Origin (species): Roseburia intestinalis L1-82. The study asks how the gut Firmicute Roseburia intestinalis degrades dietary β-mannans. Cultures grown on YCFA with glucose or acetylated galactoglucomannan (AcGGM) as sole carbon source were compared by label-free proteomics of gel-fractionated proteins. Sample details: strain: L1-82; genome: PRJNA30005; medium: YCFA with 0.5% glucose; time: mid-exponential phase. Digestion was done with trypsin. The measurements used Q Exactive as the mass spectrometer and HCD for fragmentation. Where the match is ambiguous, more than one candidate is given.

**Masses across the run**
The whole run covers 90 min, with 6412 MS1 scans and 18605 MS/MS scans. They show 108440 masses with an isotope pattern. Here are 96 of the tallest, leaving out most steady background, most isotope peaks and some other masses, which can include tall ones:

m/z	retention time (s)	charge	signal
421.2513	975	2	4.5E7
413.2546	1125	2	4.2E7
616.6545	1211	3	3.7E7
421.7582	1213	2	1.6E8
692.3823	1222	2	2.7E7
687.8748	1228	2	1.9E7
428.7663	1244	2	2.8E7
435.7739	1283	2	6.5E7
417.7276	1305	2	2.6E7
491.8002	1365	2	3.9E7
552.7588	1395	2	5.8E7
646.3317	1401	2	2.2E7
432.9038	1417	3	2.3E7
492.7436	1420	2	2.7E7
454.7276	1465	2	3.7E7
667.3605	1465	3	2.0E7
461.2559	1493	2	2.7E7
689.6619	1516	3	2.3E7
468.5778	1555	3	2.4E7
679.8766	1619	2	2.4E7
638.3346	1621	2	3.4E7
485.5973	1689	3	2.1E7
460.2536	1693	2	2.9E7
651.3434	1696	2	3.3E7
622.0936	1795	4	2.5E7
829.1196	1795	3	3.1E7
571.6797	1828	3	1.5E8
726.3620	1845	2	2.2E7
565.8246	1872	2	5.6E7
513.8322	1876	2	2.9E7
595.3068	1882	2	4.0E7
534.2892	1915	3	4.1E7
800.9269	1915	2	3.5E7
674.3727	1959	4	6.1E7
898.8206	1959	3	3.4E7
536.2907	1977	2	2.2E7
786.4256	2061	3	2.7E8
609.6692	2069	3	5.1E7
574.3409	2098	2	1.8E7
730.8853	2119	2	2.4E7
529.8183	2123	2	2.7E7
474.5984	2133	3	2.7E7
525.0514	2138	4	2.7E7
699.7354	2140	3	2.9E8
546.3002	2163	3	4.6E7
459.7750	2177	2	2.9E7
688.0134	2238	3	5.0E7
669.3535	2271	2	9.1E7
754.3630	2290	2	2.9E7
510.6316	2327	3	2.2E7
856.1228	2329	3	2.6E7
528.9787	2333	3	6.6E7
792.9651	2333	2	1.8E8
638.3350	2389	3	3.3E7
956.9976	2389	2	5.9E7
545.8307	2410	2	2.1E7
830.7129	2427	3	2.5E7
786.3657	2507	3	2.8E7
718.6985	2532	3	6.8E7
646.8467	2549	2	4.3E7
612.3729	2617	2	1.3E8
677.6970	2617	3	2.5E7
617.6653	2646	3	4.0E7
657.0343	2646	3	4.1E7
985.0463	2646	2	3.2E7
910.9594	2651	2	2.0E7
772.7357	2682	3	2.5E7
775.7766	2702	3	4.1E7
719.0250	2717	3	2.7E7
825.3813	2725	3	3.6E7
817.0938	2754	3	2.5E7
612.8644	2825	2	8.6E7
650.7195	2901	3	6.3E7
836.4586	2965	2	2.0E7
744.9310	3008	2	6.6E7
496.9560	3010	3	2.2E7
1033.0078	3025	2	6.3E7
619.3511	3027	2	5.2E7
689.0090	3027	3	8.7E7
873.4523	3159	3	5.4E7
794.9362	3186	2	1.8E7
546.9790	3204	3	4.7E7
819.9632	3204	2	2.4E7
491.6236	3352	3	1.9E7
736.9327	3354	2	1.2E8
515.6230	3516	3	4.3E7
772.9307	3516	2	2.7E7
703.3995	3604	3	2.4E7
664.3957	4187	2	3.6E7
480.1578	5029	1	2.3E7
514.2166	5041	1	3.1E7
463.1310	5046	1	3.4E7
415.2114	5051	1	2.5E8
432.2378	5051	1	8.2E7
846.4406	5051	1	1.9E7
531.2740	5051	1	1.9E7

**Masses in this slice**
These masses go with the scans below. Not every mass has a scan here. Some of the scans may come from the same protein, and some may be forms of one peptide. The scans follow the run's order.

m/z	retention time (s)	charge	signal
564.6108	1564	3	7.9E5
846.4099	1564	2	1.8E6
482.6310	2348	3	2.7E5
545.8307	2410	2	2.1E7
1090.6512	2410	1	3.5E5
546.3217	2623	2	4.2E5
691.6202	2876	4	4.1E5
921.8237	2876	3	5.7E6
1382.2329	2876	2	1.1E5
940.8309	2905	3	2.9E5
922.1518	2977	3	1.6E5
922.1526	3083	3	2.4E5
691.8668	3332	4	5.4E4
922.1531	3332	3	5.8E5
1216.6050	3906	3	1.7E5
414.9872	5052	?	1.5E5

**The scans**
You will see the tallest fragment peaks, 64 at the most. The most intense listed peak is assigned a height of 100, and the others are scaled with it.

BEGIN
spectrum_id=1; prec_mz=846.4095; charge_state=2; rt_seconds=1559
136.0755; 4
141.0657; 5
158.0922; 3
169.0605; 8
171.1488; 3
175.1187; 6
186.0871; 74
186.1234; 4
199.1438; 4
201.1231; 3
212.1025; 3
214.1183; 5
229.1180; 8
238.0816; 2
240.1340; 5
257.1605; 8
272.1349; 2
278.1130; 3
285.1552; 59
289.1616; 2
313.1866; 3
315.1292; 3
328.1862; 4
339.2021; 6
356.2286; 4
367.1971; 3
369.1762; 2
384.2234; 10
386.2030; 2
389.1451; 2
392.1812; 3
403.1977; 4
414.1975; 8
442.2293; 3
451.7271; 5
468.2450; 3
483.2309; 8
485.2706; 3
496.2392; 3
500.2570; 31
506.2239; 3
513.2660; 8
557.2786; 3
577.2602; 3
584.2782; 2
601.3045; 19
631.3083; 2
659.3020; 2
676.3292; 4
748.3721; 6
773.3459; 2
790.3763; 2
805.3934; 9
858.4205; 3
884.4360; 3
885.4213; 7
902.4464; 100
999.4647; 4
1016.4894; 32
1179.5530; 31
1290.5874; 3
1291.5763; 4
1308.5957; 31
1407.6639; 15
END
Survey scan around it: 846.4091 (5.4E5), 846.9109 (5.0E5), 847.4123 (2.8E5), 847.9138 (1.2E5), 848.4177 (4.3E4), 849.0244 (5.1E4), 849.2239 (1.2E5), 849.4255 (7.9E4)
Annotated peaks: 175.1187: y1 +R; 289.1616: y2 +N; 500.2570: y4 +PN; 601.3045: y5 +T; 748.3721: y6 +F; 805.3934: y7 +G; 902.4464: y8 +P; 451.7271: y8(2+); 1016.4894: y9 +N; 1179.5530: y10 +Y; 1308.5957: y11 +E; 1407.6639: y12 +V; 186.0871: b2 +AN; 285.1552: b3 +V; 384.2234: b4 +V; 513.2660: b5 +E; 676.3292: b6 +Y; 790.3763: b7 +N; 272.1349: y2-17; 483.2309: y4-17; 584.2782: y5-17; 884.4360: y8-18; 885.4213: y8-17; 999.4647: y9-17; 1290.5874: y11-18; 1291.5763: y11-17; 169.0605: b2-17; 367.1971: b4-17; 496.2392: b5-17; 659.3020: b6-17; 773.3459: b7-17; 158.0922: a2; 257.1605: a3; 356.2286: a4; 485.2706: a5; 171.1488: internal-VV-28; 186.1234: internal-NV-28; 199.1438: internal-VV; 201.1231: internal-VE-28; 212.1025: internal-NP; 214.1183: internal-NV; 229.1180: internal-VE; 278.1130: internal-YN; 313.1866: internal-NVV; 328.1862: internal-VVE; 392.1812: internal-VEY; 403.1977: internal-PGFT; 442.2293: internal-NVVE; 506.2239: internal-VEYN; 136.0755: imm Y
Possible peptides:
#1 ANVVEYNPGFTPNNR - 0.99
Source protein: Caffeyl-CoA reductase-Etf complex subunit CarE (etfA, C7G573)

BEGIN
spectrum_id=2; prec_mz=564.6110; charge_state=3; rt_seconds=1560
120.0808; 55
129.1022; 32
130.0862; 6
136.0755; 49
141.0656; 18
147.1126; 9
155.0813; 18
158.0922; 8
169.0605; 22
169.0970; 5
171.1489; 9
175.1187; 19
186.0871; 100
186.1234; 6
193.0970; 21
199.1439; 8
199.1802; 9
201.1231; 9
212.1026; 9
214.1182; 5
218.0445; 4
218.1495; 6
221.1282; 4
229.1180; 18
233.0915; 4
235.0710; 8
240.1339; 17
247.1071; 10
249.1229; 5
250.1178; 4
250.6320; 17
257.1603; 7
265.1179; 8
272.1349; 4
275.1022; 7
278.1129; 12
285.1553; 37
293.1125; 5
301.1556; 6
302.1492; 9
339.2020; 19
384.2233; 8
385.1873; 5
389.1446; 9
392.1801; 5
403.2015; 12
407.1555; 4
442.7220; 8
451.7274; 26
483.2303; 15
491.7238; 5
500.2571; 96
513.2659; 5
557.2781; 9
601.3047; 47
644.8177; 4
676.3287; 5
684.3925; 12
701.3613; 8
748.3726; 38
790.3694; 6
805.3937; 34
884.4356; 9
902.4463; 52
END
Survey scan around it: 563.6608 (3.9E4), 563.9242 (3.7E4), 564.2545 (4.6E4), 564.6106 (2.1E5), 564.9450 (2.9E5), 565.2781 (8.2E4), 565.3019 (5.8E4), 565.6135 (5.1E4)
Same neutral mass as scan 1, at another charge and at about the same time. Shared peaks include scan 1's b7, y1, y4, y5, y6, y7, y8 and y8(2+).
Annotated peaks: 175.1187: y1 +R; 403.2015: y3 +NN; 500.2571: y4 +P; 250.6320: y4(2+); 601.3047: y5 +T; 301.1556: y5(2+); 748.3726: y6 +F; 805.3937: y7 +G; 902.4463: y8 +P; 451.7274: y8(2+); 186.0871: b2 +AN; 285.1553: b3 +V; 384.2233: b4 +V; 513.2659: b5 +E; 676.3287: b6 +Y; 790.3694: b7 +N; 272.1349: y2-17; 483.2303: y4-17; 884.4356: y8-18; 442.7220: y8-18(2+); 169.0605: b2-17; 158.0922: a2; 257.1603: a3; 155.0813: internal-PG; 171.1489: internal-VV-28; 186.1234: internal-NV-28; 199.1439: internal-VV; 201.1231: internal-VE-28; 212.1026: internal-NP; 214.1182: internal-NV; 221.1282: internal-FT-28; 229.1180: internal-VE; 249.1229: internal-FT; 250.1178: internal-YN-28; 265.1179: internal-EY-28; 275.1022: internal-EY-18; 278.1129: internal-YN; 293.1125: internal-EY; 302.1492: internal-PGF; 389.1446: internal-EYN-18; 392.1801: internal-VEY; 407.1555: internal-EYN; 120.0808: imm F; 136.0755: imm Y
Possible peptides:
#1 ANVVEYNPGFTPNNR - 0.99
Source protein: Caffeyl-CoA reductase-Etf complex subunit CarE (etfA, C7G573)

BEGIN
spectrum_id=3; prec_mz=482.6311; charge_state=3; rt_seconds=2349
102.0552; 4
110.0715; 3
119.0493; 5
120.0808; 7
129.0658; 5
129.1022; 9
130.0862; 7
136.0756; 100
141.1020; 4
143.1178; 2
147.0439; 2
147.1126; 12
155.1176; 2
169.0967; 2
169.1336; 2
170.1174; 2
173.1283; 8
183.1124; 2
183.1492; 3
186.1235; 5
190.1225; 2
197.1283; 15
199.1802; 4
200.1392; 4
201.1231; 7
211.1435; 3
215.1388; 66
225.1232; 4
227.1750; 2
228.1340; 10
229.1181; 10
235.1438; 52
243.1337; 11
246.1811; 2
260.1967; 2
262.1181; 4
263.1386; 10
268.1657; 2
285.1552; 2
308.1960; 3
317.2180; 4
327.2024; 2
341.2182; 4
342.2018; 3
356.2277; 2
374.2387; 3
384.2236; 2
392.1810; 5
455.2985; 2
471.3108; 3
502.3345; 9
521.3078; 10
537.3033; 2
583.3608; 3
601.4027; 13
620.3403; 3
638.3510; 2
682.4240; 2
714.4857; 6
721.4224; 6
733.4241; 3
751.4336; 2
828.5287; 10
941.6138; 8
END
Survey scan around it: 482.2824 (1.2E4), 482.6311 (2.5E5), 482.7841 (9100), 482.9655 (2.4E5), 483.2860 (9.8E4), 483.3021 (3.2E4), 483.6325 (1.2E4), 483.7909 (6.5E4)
Annotated peaks: 147.1126: y1 +K; 246.1811: y2 +V; 317.2180: y3 +A; 502.3345: y4 +K(cam); 601.4027: y5 +V; 714.4857: y6 +I; 828.5287: y7 +N; 941.6138: y8 +L; 471.3108: y8(2+); 263.1386: b2 +YV; 392.1810: b3 +E; 129.1022: y1-18; 130.0862: y1-17; 235.1438: a2; 199.1802: internal-IL-28; 200.1392: internal-LN-28; 201.1231: internal-VE-28; 215.1388: internal-EI-28; 225.1232: internal-EI-18; 227.1750: internal-IL; 228.1340: internal-LN; 229.1181: internal-VE; 243.1337: internal-EI; 327.2024: internal-NIV; 341.2182: internal-ILN; 342.2018: internal-VEI; 356.2277: internal-VK(cam)A; 455.2985: internal-VK(cam)AV; 102.0552: imm E; 136.0756: imm Y
Possible peptides:
#1 YVEILNIVK(cam)AVK - 0.70
#2 something else - 0.30
Source protein: Caffeyl-CoA reductase-Etf complex subunit CarE (etfA, C7G573), if the peptide is right

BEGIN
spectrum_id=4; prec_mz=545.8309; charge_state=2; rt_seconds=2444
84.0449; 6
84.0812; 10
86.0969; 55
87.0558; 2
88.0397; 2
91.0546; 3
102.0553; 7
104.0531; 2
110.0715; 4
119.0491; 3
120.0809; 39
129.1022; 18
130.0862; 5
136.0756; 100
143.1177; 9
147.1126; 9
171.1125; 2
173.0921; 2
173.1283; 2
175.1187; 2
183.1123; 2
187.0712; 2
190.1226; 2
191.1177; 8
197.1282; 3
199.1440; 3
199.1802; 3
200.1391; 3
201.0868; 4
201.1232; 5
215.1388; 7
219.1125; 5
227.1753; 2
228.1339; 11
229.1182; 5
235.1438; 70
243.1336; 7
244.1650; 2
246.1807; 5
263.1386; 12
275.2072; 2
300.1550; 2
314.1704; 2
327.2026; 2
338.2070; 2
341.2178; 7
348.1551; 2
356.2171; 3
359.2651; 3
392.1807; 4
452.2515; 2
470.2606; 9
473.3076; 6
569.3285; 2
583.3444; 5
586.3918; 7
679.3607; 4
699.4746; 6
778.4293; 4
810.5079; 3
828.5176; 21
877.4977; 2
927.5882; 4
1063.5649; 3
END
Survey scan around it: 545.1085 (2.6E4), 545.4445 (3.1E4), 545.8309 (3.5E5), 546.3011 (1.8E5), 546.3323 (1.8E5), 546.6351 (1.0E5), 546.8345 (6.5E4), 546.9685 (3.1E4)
Annotated peaks: 147.1126: y1 +K; 246.1807: y2 +V; 359.2651: y3 +I; 473.3076: y4 +N; 586.3918: y5 +L; 699.4746: y6 +I; 828.5176: y7 +E; 927.5882: y8 +V; 263.1386: b2 +YV; 392.1807: b3 +E; 129.1022: y1-18; 130.0862: y1-17; 810.5079: y7-18; 235.1438: a2; 199.1802: internal-IL-28; 200.1391: internal-LN-28; 201.1232: internal-VE-28; 215.1388: internal-EI-28; 227.1753: internal-IL; 228.1339: internal-LN; 229.1182: internal-VE; 243.1336: internal-EI; 327.2026: internal-NIV; 338.2070: internal-EIL-18; 341.2178: internal-ILN; 356.2171: internal-EIL; 470.2606: internal-EILN; 84.0449: imm E-18; 84.0812: imm K-17; 86.0969: imm L/I; 87.0558: imm N; 102.0553: imm E; 136.0756: imm Y
Possible peptides:
#1 YVEILNIVK - 0.99
Source protein: Caffeyl-CoA reductase-Etf complex subunit CarE (etfA, C7G573)

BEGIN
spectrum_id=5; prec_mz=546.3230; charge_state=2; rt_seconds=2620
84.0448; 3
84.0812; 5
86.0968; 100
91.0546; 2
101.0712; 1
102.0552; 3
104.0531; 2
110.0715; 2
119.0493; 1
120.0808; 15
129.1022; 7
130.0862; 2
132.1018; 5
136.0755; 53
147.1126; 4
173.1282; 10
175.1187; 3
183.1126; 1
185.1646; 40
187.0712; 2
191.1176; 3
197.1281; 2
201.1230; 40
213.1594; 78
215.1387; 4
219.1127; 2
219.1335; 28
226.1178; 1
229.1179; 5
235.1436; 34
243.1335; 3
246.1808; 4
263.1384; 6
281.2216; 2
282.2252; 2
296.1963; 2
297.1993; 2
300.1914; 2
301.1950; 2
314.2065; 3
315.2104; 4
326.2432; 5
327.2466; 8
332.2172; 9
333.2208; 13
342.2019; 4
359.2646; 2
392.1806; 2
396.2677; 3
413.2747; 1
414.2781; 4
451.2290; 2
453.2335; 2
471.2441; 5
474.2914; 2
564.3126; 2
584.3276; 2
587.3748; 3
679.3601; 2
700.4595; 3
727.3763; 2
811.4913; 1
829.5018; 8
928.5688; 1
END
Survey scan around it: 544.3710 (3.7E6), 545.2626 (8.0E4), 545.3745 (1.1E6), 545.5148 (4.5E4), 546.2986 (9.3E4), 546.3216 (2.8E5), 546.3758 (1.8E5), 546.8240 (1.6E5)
Relative to scan 4, this peptide measures about 0.98 Da heavier. Shared peaks include that scan's b2, b3, y1, y2 and y3. Moved by the same mass: scan 4's y4 to 474.2914, y5 to 587.3748, y6 to 700.4595, y7 to 829.5018, y8 to 928.5688.
Annotated peaks: 147.1126: y1 +K; 246.1808: y2 +V; 359.2646: y3 +I; 474.2914: y4 +N(deam); 587.3748: y5 +L; 700.4595: y6 +I; 829.5018: y7 +E; 928.5688: y8 +V; 263.1384: b2 +YV; 392.1806: b3 +E; 129.1022: y1-18; 130.0862: y1-17; 811.4913: y7-18; 235.1436: a2; 342.2019: internal-VEI; 471.2441: internal-EILN(deam); 84.0448: imm E-18; 84.0812: imm K-17; 86.0968: imm L/I; 102.0552: imm E; 136.0755: imm Y
Possible peptides:
#1 YVEILN(deam)IVK - 0.99
Source protein: Caffeyl-CoA reductase-Etf complex subunit CarE (etfA, C7G573)

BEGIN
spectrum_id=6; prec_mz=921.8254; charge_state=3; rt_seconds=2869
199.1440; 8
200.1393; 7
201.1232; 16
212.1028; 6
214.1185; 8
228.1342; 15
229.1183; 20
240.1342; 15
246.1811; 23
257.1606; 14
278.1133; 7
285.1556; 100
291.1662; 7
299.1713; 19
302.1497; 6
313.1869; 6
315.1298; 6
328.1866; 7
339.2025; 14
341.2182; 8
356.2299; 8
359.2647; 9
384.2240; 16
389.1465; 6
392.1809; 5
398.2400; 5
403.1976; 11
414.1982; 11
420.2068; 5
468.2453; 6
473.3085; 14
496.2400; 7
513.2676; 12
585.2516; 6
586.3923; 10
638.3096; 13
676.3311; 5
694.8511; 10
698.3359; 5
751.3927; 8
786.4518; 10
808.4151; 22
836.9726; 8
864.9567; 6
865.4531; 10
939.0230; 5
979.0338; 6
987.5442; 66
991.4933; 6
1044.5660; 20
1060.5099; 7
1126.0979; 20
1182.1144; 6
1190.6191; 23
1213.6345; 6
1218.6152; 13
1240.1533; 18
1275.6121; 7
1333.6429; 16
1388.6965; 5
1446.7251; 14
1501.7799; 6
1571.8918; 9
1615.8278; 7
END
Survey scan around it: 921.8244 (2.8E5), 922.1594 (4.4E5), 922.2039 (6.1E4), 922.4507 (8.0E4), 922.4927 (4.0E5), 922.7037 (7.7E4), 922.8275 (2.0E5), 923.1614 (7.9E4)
Compared with scan 2, this peptide measures about 1071.64 Da heavier. Shared peaks include that scan's b3, b4, b5 and b6. Shifted by that mass, divided by the ion's charge: scan 2's y4 to 1571.8918 (y13 here), y4(2+) to 786.4518 (y13(2+) here), y5(2+) to 836.9726 (y14(2+) here), y8(2+) to 987.5442 (y17(2+) here).
Annotated peaks: 246.1811: y2 +VK; 359.2647: y3 +I; 473.3085: y4 +N; 586.3923: y5 +L; 1571.8918: y13; 786.4518: y13(2+); 836.9726: y14(2+) +T; 939.0230: y16(2+) +GF; 987.5442: y17(2+) +P; 1044.5660: y18(2+) +N; 1126.0979: y19(2+) +Y; 1190.6191: y20(2+) +E; 1240.1533: y21(2+) +V; 285.1556: b3 +ANV; 384.2240: b4 +V; 513.2676: b5 +E; 676.3311: b6 +Y; 979.0338: y17-17(2+); 1182.1144: y20-17(2+); 496.2400: b5-17; 257.1606: a3; 356.2299: a4; 199.1440: internal-VV; 200.1393: internal-LN-28; 201.1232: internal-VE-28; 212.1028: internal-NP; 214.1185: internal-NV; 228.1342: internal-LN; 229.1183: internal-VE; 278.1133: internal-YN; 302.1497: internal-PGF; 313.1869: internal-NVV; 328.1866: internal-VVE; 341.2182: internal-ILN; 392.1809: internal-VEY; 403.1976: internal-PGFT
Possible peptides:
#1 ANVVEYNPGFTPNNRYVEILNIVK - 0.99
Source protein: Caffeyl-CoA reductase-Etf complex subunit CarE (etfA, C7G573)
Likely co-fragmented peptide: VAQVLDGGLC(cam)VIVDETR/2 at m/z 922.49, with 299.1713: b3; 398.2400: b4; 991.4933: y8; 1218.6152: y11; 1333.6429: y12; 1446.7251: y13

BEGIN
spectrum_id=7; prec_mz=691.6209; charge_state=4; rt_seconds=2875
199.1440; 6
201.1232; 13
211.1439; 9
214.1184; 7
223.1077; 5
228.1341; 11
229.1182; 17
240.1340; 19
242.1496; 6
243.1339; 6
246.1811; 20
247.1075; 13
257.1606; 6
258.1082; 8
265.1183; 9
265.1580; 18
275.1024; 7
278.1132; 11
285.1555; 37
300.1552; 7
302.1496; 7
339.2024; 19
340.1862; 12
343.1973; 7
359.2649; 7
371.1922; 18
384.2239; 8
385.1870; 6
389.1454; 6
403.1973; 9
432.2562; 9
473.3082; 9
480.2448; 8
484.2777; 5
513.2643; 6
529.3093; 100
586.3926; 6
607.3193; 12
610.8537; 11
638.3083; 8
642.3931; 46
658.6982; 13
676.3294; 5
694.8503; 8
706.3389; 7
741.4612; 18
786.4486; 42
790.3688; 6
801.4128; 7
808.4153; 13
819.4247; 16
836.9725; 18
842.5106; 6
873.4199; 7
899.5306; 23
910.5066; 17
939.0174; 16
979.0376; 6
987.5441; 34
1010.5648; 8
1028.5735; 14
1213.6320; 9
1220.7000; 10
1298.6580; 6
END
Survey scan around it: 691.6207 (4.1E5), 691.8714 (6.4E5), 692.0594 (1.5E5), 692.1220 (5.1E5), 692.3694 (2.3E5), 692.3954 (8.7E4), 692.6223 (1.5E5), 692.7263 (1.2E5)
Same neutral mass as scan 6, in a different charge state and at about the same time. Recurring here: that scan's y2, y3, y4, y5, y13(2+), y14(2+), y16(2+) and y17(2+).
Annotated peaks: 246.1811: y2 +VK; 359.2649: y3 +I; 473.3082: y4 +N; 586.3926: y5 +L; 786.4486: y13(2+); 836.9725: y14(2+) +T; 910.5066: y15(2+) +F; 939.0174: y16(2+) +G; 987.5441: y17(2+) +P; 658.6982: y17(3+); 285.1555: b3 +ANV; 384.2239: b4 +V; 513.2643: b5 +E; 676.3294: b6 +Y; 790.3688: b7 +N; 979.0376: y17-17(2+); 257.1606: a3; 302.1496: internal-PGF; 403.1973: internal-PGFT
Possible peptides:
#1 ANVVEYNPGFTPNNRYVEILNIVK - 0.99
Source protein: Caffeyl-CoA reductase-Etf complex subunit CarE (etfA, C7G573)

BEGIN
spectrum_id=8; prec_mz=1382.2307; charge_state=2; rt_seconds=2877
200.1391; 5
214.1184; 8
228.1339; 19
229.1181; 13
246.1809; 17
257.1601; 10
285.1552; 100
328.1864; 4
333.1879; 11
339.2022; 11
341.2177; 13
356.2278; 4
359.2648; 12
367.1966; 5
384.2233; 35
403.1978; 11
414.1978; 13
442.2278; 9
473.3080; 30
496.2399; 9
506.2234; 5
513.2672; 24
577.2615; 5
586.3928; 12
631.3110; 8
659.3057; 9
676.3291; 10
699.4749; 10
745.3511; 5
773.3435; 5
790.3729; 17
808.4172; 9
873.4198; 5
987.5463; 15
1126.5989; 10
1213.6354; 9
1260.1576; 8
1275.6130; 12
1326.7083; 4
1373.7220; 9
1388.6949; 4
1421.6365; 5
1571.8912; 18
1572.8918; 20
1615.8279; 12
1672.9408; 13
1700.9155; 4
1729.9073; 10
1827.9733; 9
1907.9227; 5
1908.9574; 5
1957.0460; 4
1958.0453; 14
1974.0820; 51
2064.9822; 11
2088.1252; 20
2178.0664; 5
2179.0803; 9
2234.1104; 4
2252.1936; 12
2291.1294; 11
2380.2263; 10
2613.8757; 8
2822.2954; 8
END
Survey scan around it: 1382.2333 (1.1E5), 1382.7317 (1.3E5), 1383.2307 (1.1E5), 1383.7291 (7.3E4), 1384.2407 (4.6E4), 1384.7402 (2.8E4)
Same neutral mass as scan 6, in a different charge state and at about the same time. The peaks in common include scan 6's b5, b6, y2, y3, y4, y5, y13 and y17(2+).
Annotated peaks: 246.1809: y2 +VK; 359.2648: y3 +I; 473.3080: y4 +N; 586.3928: y5 +L; 699.4749: y6 +I; 1571.8912: y13; 1672.9408: y14 +T; 1974.0820: y17 +PGF; 987.5463: y17(2+); 2088.1252: y18 +N; 2380.2263: y20 +EY; 285.1552: b3 +ANV; 384.2233: b4 +V; 513.2672: b5 +E; 676.3291: b6 +Y; 790.3729: b7 +N; 2064.9822: b18; 2178.0664: b19 +I; 2291.1294: b20 +L; 1957.0460: y17-17; 367.1966: b4-17; 496.2399: b5-17; 659.3057: b6-17; 773.3435: b7-17; 257.1601: a3; 356.2278: a4; 1373.7220: parent-17(2+); 200.1391: internal-LN-28; 214.1184: internal-NV; 228.1339: internal-LN; 229.1181: internal-VE; 328.1864: internal-VVE; 341.2177: internal-ILN; 403.1978: internal-PGFT; 442.2278: internal-NVVE; 506.2234: internal-VEYN; 1572.8918: y13 M+1; 2179.0803: b19 M+1
Possible peptides:
#1 ANVVEYNPGFTPNNRYVEILNIVK - 0.99
Source protein: Caffeyl-CoA reductase-Etf complex subunit CarE (etfA, C7G573)

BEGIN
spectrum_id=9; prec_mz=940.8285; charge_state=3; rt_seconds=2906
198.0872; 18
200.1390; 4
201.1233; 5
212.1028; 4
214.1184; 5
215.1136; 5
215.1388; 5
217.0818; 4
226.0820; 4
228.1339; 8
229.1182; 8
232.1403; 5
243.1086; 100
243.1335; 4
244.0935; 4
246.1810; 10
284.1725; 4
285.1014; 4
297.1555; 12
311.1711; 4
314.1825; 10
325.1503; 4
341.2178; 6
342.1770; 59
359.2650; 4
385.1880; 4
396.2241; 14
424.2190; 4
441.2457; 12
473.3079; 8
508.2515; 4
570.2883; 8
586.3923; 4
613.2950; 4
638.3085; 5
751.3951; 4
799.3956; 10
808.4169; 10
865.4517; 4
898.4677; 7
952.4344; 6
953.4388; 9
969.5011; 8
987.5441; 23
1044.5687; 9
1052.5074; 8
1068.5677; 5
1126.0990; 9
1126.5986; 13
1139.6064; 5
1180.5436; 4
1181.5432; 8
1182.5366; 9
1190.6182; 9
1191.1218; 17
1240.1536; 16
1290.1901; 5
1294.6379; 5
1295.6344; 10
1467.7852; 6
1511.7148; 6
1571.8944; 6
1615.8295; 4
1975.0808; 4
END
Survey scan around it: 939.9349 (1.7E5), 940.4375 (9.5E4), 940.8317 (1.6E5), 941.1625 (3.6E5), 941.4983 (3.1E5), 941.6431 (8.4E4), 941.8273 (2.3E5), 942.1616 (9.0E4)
Annotated peaks: 246.1810: y2 +VK; 359.2650: y3 +I; 473.3079: y4 +N; 586.3923: y5 +L; 1571.8944: y13; 987.5441: y17(2+); 1044.5687: y18(2+) +N; 1126.0990: y19(2+) +Y; 1190.6182: y20(2+) +E; 1240.1536: y21(2+) +V; 243.1086: b2 +(cam)-AN; 342.1770: b3 +V; 441.2457: b4 +V; 570.2883: b5 +E; 226.0820: b2-17; 325.1503: b3-17; 424.2190: b4-17; 1052.5074: b18-18(2+); 215.1136: a2; 314.1825: a3; 200.1390: internal-LN-28; 201.1233: internal-VE-28; 212.1028: internal-NP; 214.1184: internal-NV; 215.1388: internal-EI-28; 228.1339: internal-LN; 229.1182: internal-VE; 243.1335: internal-EI; 341.2178: internal-ILN; 1126.5986: y19(2+) M+1; 1191.1218: y20(2+) M+1
Possible peptides:
#1 (cam)-ANVVEYNPGFTPNNRYVEILNIVK - 0.35
#2 something else - 0.65
Source protein: Caffeyl-CoA reductase-Etf complex subunit CarE (etfA, C7G573), if the peptide is right

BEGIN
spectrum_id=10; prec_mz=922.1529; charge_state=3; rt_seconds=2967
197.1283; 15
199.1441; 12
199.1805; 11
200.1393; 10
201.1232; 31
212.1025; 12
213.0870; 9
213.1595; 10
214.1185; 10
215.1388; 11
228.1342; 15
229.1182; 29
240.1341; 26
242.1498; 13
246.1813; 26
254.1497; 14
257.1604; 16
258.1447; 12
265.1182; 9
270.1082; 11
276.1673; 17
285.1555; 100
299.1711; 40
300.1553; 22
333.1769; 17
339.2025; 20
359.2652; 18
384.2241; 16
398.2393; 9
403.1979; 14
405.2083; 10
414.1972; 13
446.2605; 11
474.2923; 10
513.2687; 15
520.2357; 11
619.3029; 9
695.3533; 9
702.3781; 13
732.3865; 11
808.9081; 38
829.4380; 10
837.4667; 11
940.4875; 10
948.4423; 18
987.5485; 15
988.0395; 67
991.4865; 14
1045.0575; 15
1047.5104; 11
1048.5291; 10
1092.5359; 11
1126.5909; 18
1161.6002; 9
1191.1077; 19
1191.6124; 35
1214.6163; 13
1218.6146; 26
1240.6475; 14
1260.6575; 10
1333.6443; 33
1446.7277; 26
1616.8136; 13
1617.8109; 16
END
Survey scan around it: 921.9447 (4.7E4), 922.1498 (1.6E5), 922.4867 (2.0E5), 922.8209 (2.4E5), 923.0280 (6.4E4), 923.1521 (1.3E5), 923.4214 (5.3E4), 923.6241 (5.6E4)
Relative to scan 7, this peptide measures about 0.98 Da heavier. The peaks in common include that scan's b3, b4, b5, y2 and y3. Shifted by that mass, divided by the ion's charge: that scan's y4 to 474.2923, y14(2+) to 837.4667, y17(2+) to 988.0395.
Annotated peaks: 246.1813: y2 +VK; 359.2652: y3 +I; 474.2923: y4 +N(deam); 837.4667: y14(2+); 988.0395: y17(2+) +PGF; 1045.0575: y18(2+) +N; 1126.5909: y19(2+) +Y; 1191.1077: y20(2+) +E; 1240.6475: y21(2+) +V; 285.1555: b3 +ANV; 384.2241: b4 +V; 513.2687: b5 +E; 257.1604: a3; 403.1979: internal-PGFT; 1191.6124: y20(2+) M+1
Possible peptides:
#1 ANVVEYNPGFTPNNRYVEILN(deam)IVK - 0.85
#2 something else - 0.15
Source protein: Caffeyl-CoA reductase-Etf complex subunit CarE (etfA, C7G573)

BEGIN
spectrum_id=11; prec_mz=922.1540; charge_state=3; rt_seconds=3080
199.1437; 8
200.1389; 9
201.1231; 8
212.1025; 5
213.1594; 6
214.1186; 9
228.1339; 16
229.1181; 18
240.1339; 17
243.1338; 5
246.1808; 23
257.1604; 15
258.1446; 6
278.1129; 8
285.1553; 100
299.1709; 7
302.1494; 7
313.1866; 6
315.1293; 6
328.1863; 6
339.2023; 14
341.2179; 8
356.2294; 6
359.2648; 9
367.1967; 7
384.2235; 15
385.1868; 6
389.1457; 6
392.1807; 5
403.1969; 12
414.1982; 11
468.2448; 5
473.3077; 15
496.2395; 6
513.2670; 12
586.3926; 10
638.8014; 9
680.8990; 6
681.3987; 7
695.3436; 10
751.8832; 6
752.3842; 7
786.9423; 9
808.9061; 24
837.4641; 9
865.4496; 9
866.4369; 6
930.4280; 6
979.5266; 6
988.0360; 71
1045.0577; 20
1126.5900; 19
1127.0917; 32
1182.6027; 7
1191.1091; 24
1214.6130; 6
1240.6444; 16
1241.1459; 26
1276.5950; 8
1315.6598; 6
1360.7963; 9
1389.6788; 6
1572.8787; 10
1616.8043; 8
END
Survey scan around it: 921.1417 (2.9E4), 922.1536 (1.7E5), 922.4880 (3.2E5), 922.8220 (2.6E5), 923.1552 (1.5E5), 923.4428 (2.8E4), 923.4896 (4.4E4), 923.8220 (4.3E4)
Same precursor as scan 10, but 2 min later. A modification may sit on another residue here, which would move the fragments between the two sites. Recurring here: that scan's y2, y3, y14(2+), y17(2+), y18(2+), y19(2+), y20(2+) and y21(2+).
Annotated peaks: 246.1808: y2 +VK; 359.2648: y3 +I; 473.3077: y4 +N; 586.3926: y5 +L; 1360.7963: y11; 680.8990: y11(2+); 1572.8787: y13 +PN(deam); 786.9423: y13(2+); 837.4641: y14(2+) +T; 988.0360: y17(2+) +PGF; 1045.0577: y18(2+) +N; 1126.5900: y19(2+) +Y; 1191.1091: y20(2+) +E; 1240.6444: y21(2+) +V; 285.1553: b3 +ANV; 384.2235: b4 +V; 513.2670: b5 +E; 979.5266: y17-17(2+); 1182.6027: y20-17(2+); 367.1967: b4-17; 496.2395: b5-17; 257.1604: a3; 356.2294: a4; 199.1437: internal-VV; 200.1389: internal-LN-28; 201.1231: internal-VE-28; 212.1025: internal-NP; 213.1594: internal-IV; 214.1186: internal-NV; 228.1339: internal-LN; 229.1181: internal-VE; 243.1338: internal-EI; 278.1129: internal-YN; 302.1494: internal-PGF; 313.1866: internal-NVV; 328.1863: internal-VVE; 341.2179: internal-ILN; 392.1807: internal-VEY; 403.1969: internal-PGFT; 681.3987: y11(2+) M+1; 1127.0917: y19(2+) M+1; 1241.1459: y21(2+) M+1
Possible peptides:
#1 ANVVEYNPGFTPN(deam)NRYVEILNIVK - 0.95
Source protein: Caffeyl-CoA reductase-Etf complex subunit CarE (etfA, C7G573)

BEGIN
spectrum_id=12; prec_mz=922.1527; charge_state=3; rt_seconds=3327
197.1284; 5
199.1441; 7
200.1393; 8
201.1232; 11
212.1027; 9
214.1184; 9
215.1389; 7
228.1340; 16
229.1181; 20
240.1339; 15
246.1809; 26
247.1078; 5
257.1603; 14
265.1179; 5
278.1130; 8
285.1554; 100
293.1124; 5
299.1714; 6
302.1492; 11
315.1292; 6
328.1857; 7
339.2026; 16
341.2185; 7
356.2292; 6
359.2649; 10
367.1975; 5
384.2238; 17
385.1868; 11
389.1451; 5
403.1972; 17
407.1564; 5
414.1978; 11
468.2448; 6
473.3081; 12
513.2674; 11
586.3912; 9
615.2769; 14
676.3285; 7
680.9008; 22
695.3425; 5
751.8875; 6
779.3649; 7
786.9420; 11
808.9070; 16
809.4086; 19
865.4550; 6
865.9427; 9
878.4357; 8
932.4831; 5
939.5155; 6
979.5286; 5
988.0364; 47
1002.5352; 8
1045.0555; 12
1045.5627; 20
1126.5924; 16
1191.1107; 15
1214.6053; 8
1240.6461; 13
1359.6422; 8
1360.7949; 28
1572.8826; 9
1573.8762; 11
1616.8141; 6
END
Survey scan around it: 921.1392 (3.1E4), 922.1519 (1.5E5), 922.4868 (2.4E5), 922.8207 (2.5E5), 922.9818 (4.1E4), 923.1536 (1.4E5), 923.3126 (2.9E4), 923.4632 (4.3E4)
The same precursor as scan 10, but 6 min later. A modification may sit on another residue here, which would move the fragments between the two sites. Shared peaks include that scan's b5, y2, y3, y17(2+), y18(2+), y19(2+), y20(2+) and y21(2+).
Annotated peaks: 246.1809: y2 +VK; 359.2649: y3 +I; 473.3081: y4 +N; 586.3912: y5 +L; 1360.7949: y11; 680.9008: y11(2+); 1572.8826: y13 +PN(deam); 786.9420: y13(2+); 939.5155: y16(2+) +GFT; 988.0364: y17(2+) +P; 1045.0555: y18(2+) +N; 1126.5924: y19(2+) +Y; 1191.1107: y20(2+) +E; 1240.6461: y21(2+) +V; 285.1554: b3 +ANV; 384.2238: b4 +V; 513.2674: b5 +E; 676.3285: b6 +Y; 979.5286: y17-17(2+); 367.1975: b4-17; 257.1603: a3; 356.2292: a4; 199.1441: internal-VV; 200.1393: internal-LN-28; 201.1232: internal-VE-28; 212.1027: internal-NP; 214.1184: internal-NV; 228.1340: internal-LN; 229.1181: internal-VE; 265.1179: internal-EY-28; 278.1130: internal-YN; 293.1124: internal-EY; 302.1492: internal-PGF; 328.1857: internal-VVE; 341.2185: internal-ILN; 389.1451: internal-EYN-18; 403.1972: internal-PGFT; 407.1564: internal-EYN; 615.2769: internal-PGFTPN(deam); 1045.5627: y18(2+) M+1; 1573.8762: y13 M+1
Possible peptides:
#1 ANVVEYNPGFTPN(deam)NRYVEILNIVK - 0.98
Source protein: Caffeyl-CoA reductase-Etf complex subunit CarE (etfA, C7G573)

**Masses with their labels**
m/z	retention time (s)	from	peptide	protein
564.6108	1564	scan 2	ANVVEYNPGFTPNNR	etfA
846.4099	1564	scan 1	ANVVEYNPGFTPNNR	etfA
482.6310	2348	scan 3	YVEILNIVK(cam)AVK (uncertain)	etfA, if the peptide is right
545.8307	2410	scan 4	YVEILNIVK	etfA
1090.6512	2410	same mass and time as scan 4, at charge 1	YVEILNIVK	etfA
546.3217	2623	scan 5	YVEILN(deam)IVK	etfA
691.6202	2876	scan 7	ANVVEYNPGFTPNNRYVEILNIVK	etfA
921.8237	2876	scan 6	ANVVEYNPGFTPNNRYVEILNIVK	etfA
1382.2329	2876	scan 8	ANVVEYNPGFTPNNRYVEILNIVK	etfA
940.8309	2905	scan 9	(cam)-ANVVEYNPGFTPNNRYVEILNIVK (only a guess)	etfA, if the peptide is right
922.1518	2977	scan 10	ANVVEYNPGFTPNNRYVEILN(deam)IVK	etfA
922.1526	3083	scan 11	ANVVEYNPGFTPN(deam)NRYVEILNIVK	etfA
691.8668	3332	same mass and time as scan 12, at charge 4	ANVVEYNPGFTPN(deam)NRYVEILNIVK	etfA
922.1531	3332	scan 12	ANVVEYNPGFTPN(deam)NRYVEILNIVK	etfA
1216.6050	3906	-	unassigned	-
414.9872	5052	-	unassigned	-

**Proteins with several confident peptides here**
- Scans 1, 2, 4, 5, 6, 7, 8, 10, 11 and 12: 3 peptides of Caffeyl-CoA reductase-Etf complex subunit CarE (etfA, C7G573). These scans cover residues 193-216 of its 348 residues. Scans 3 and 9 may belong here too.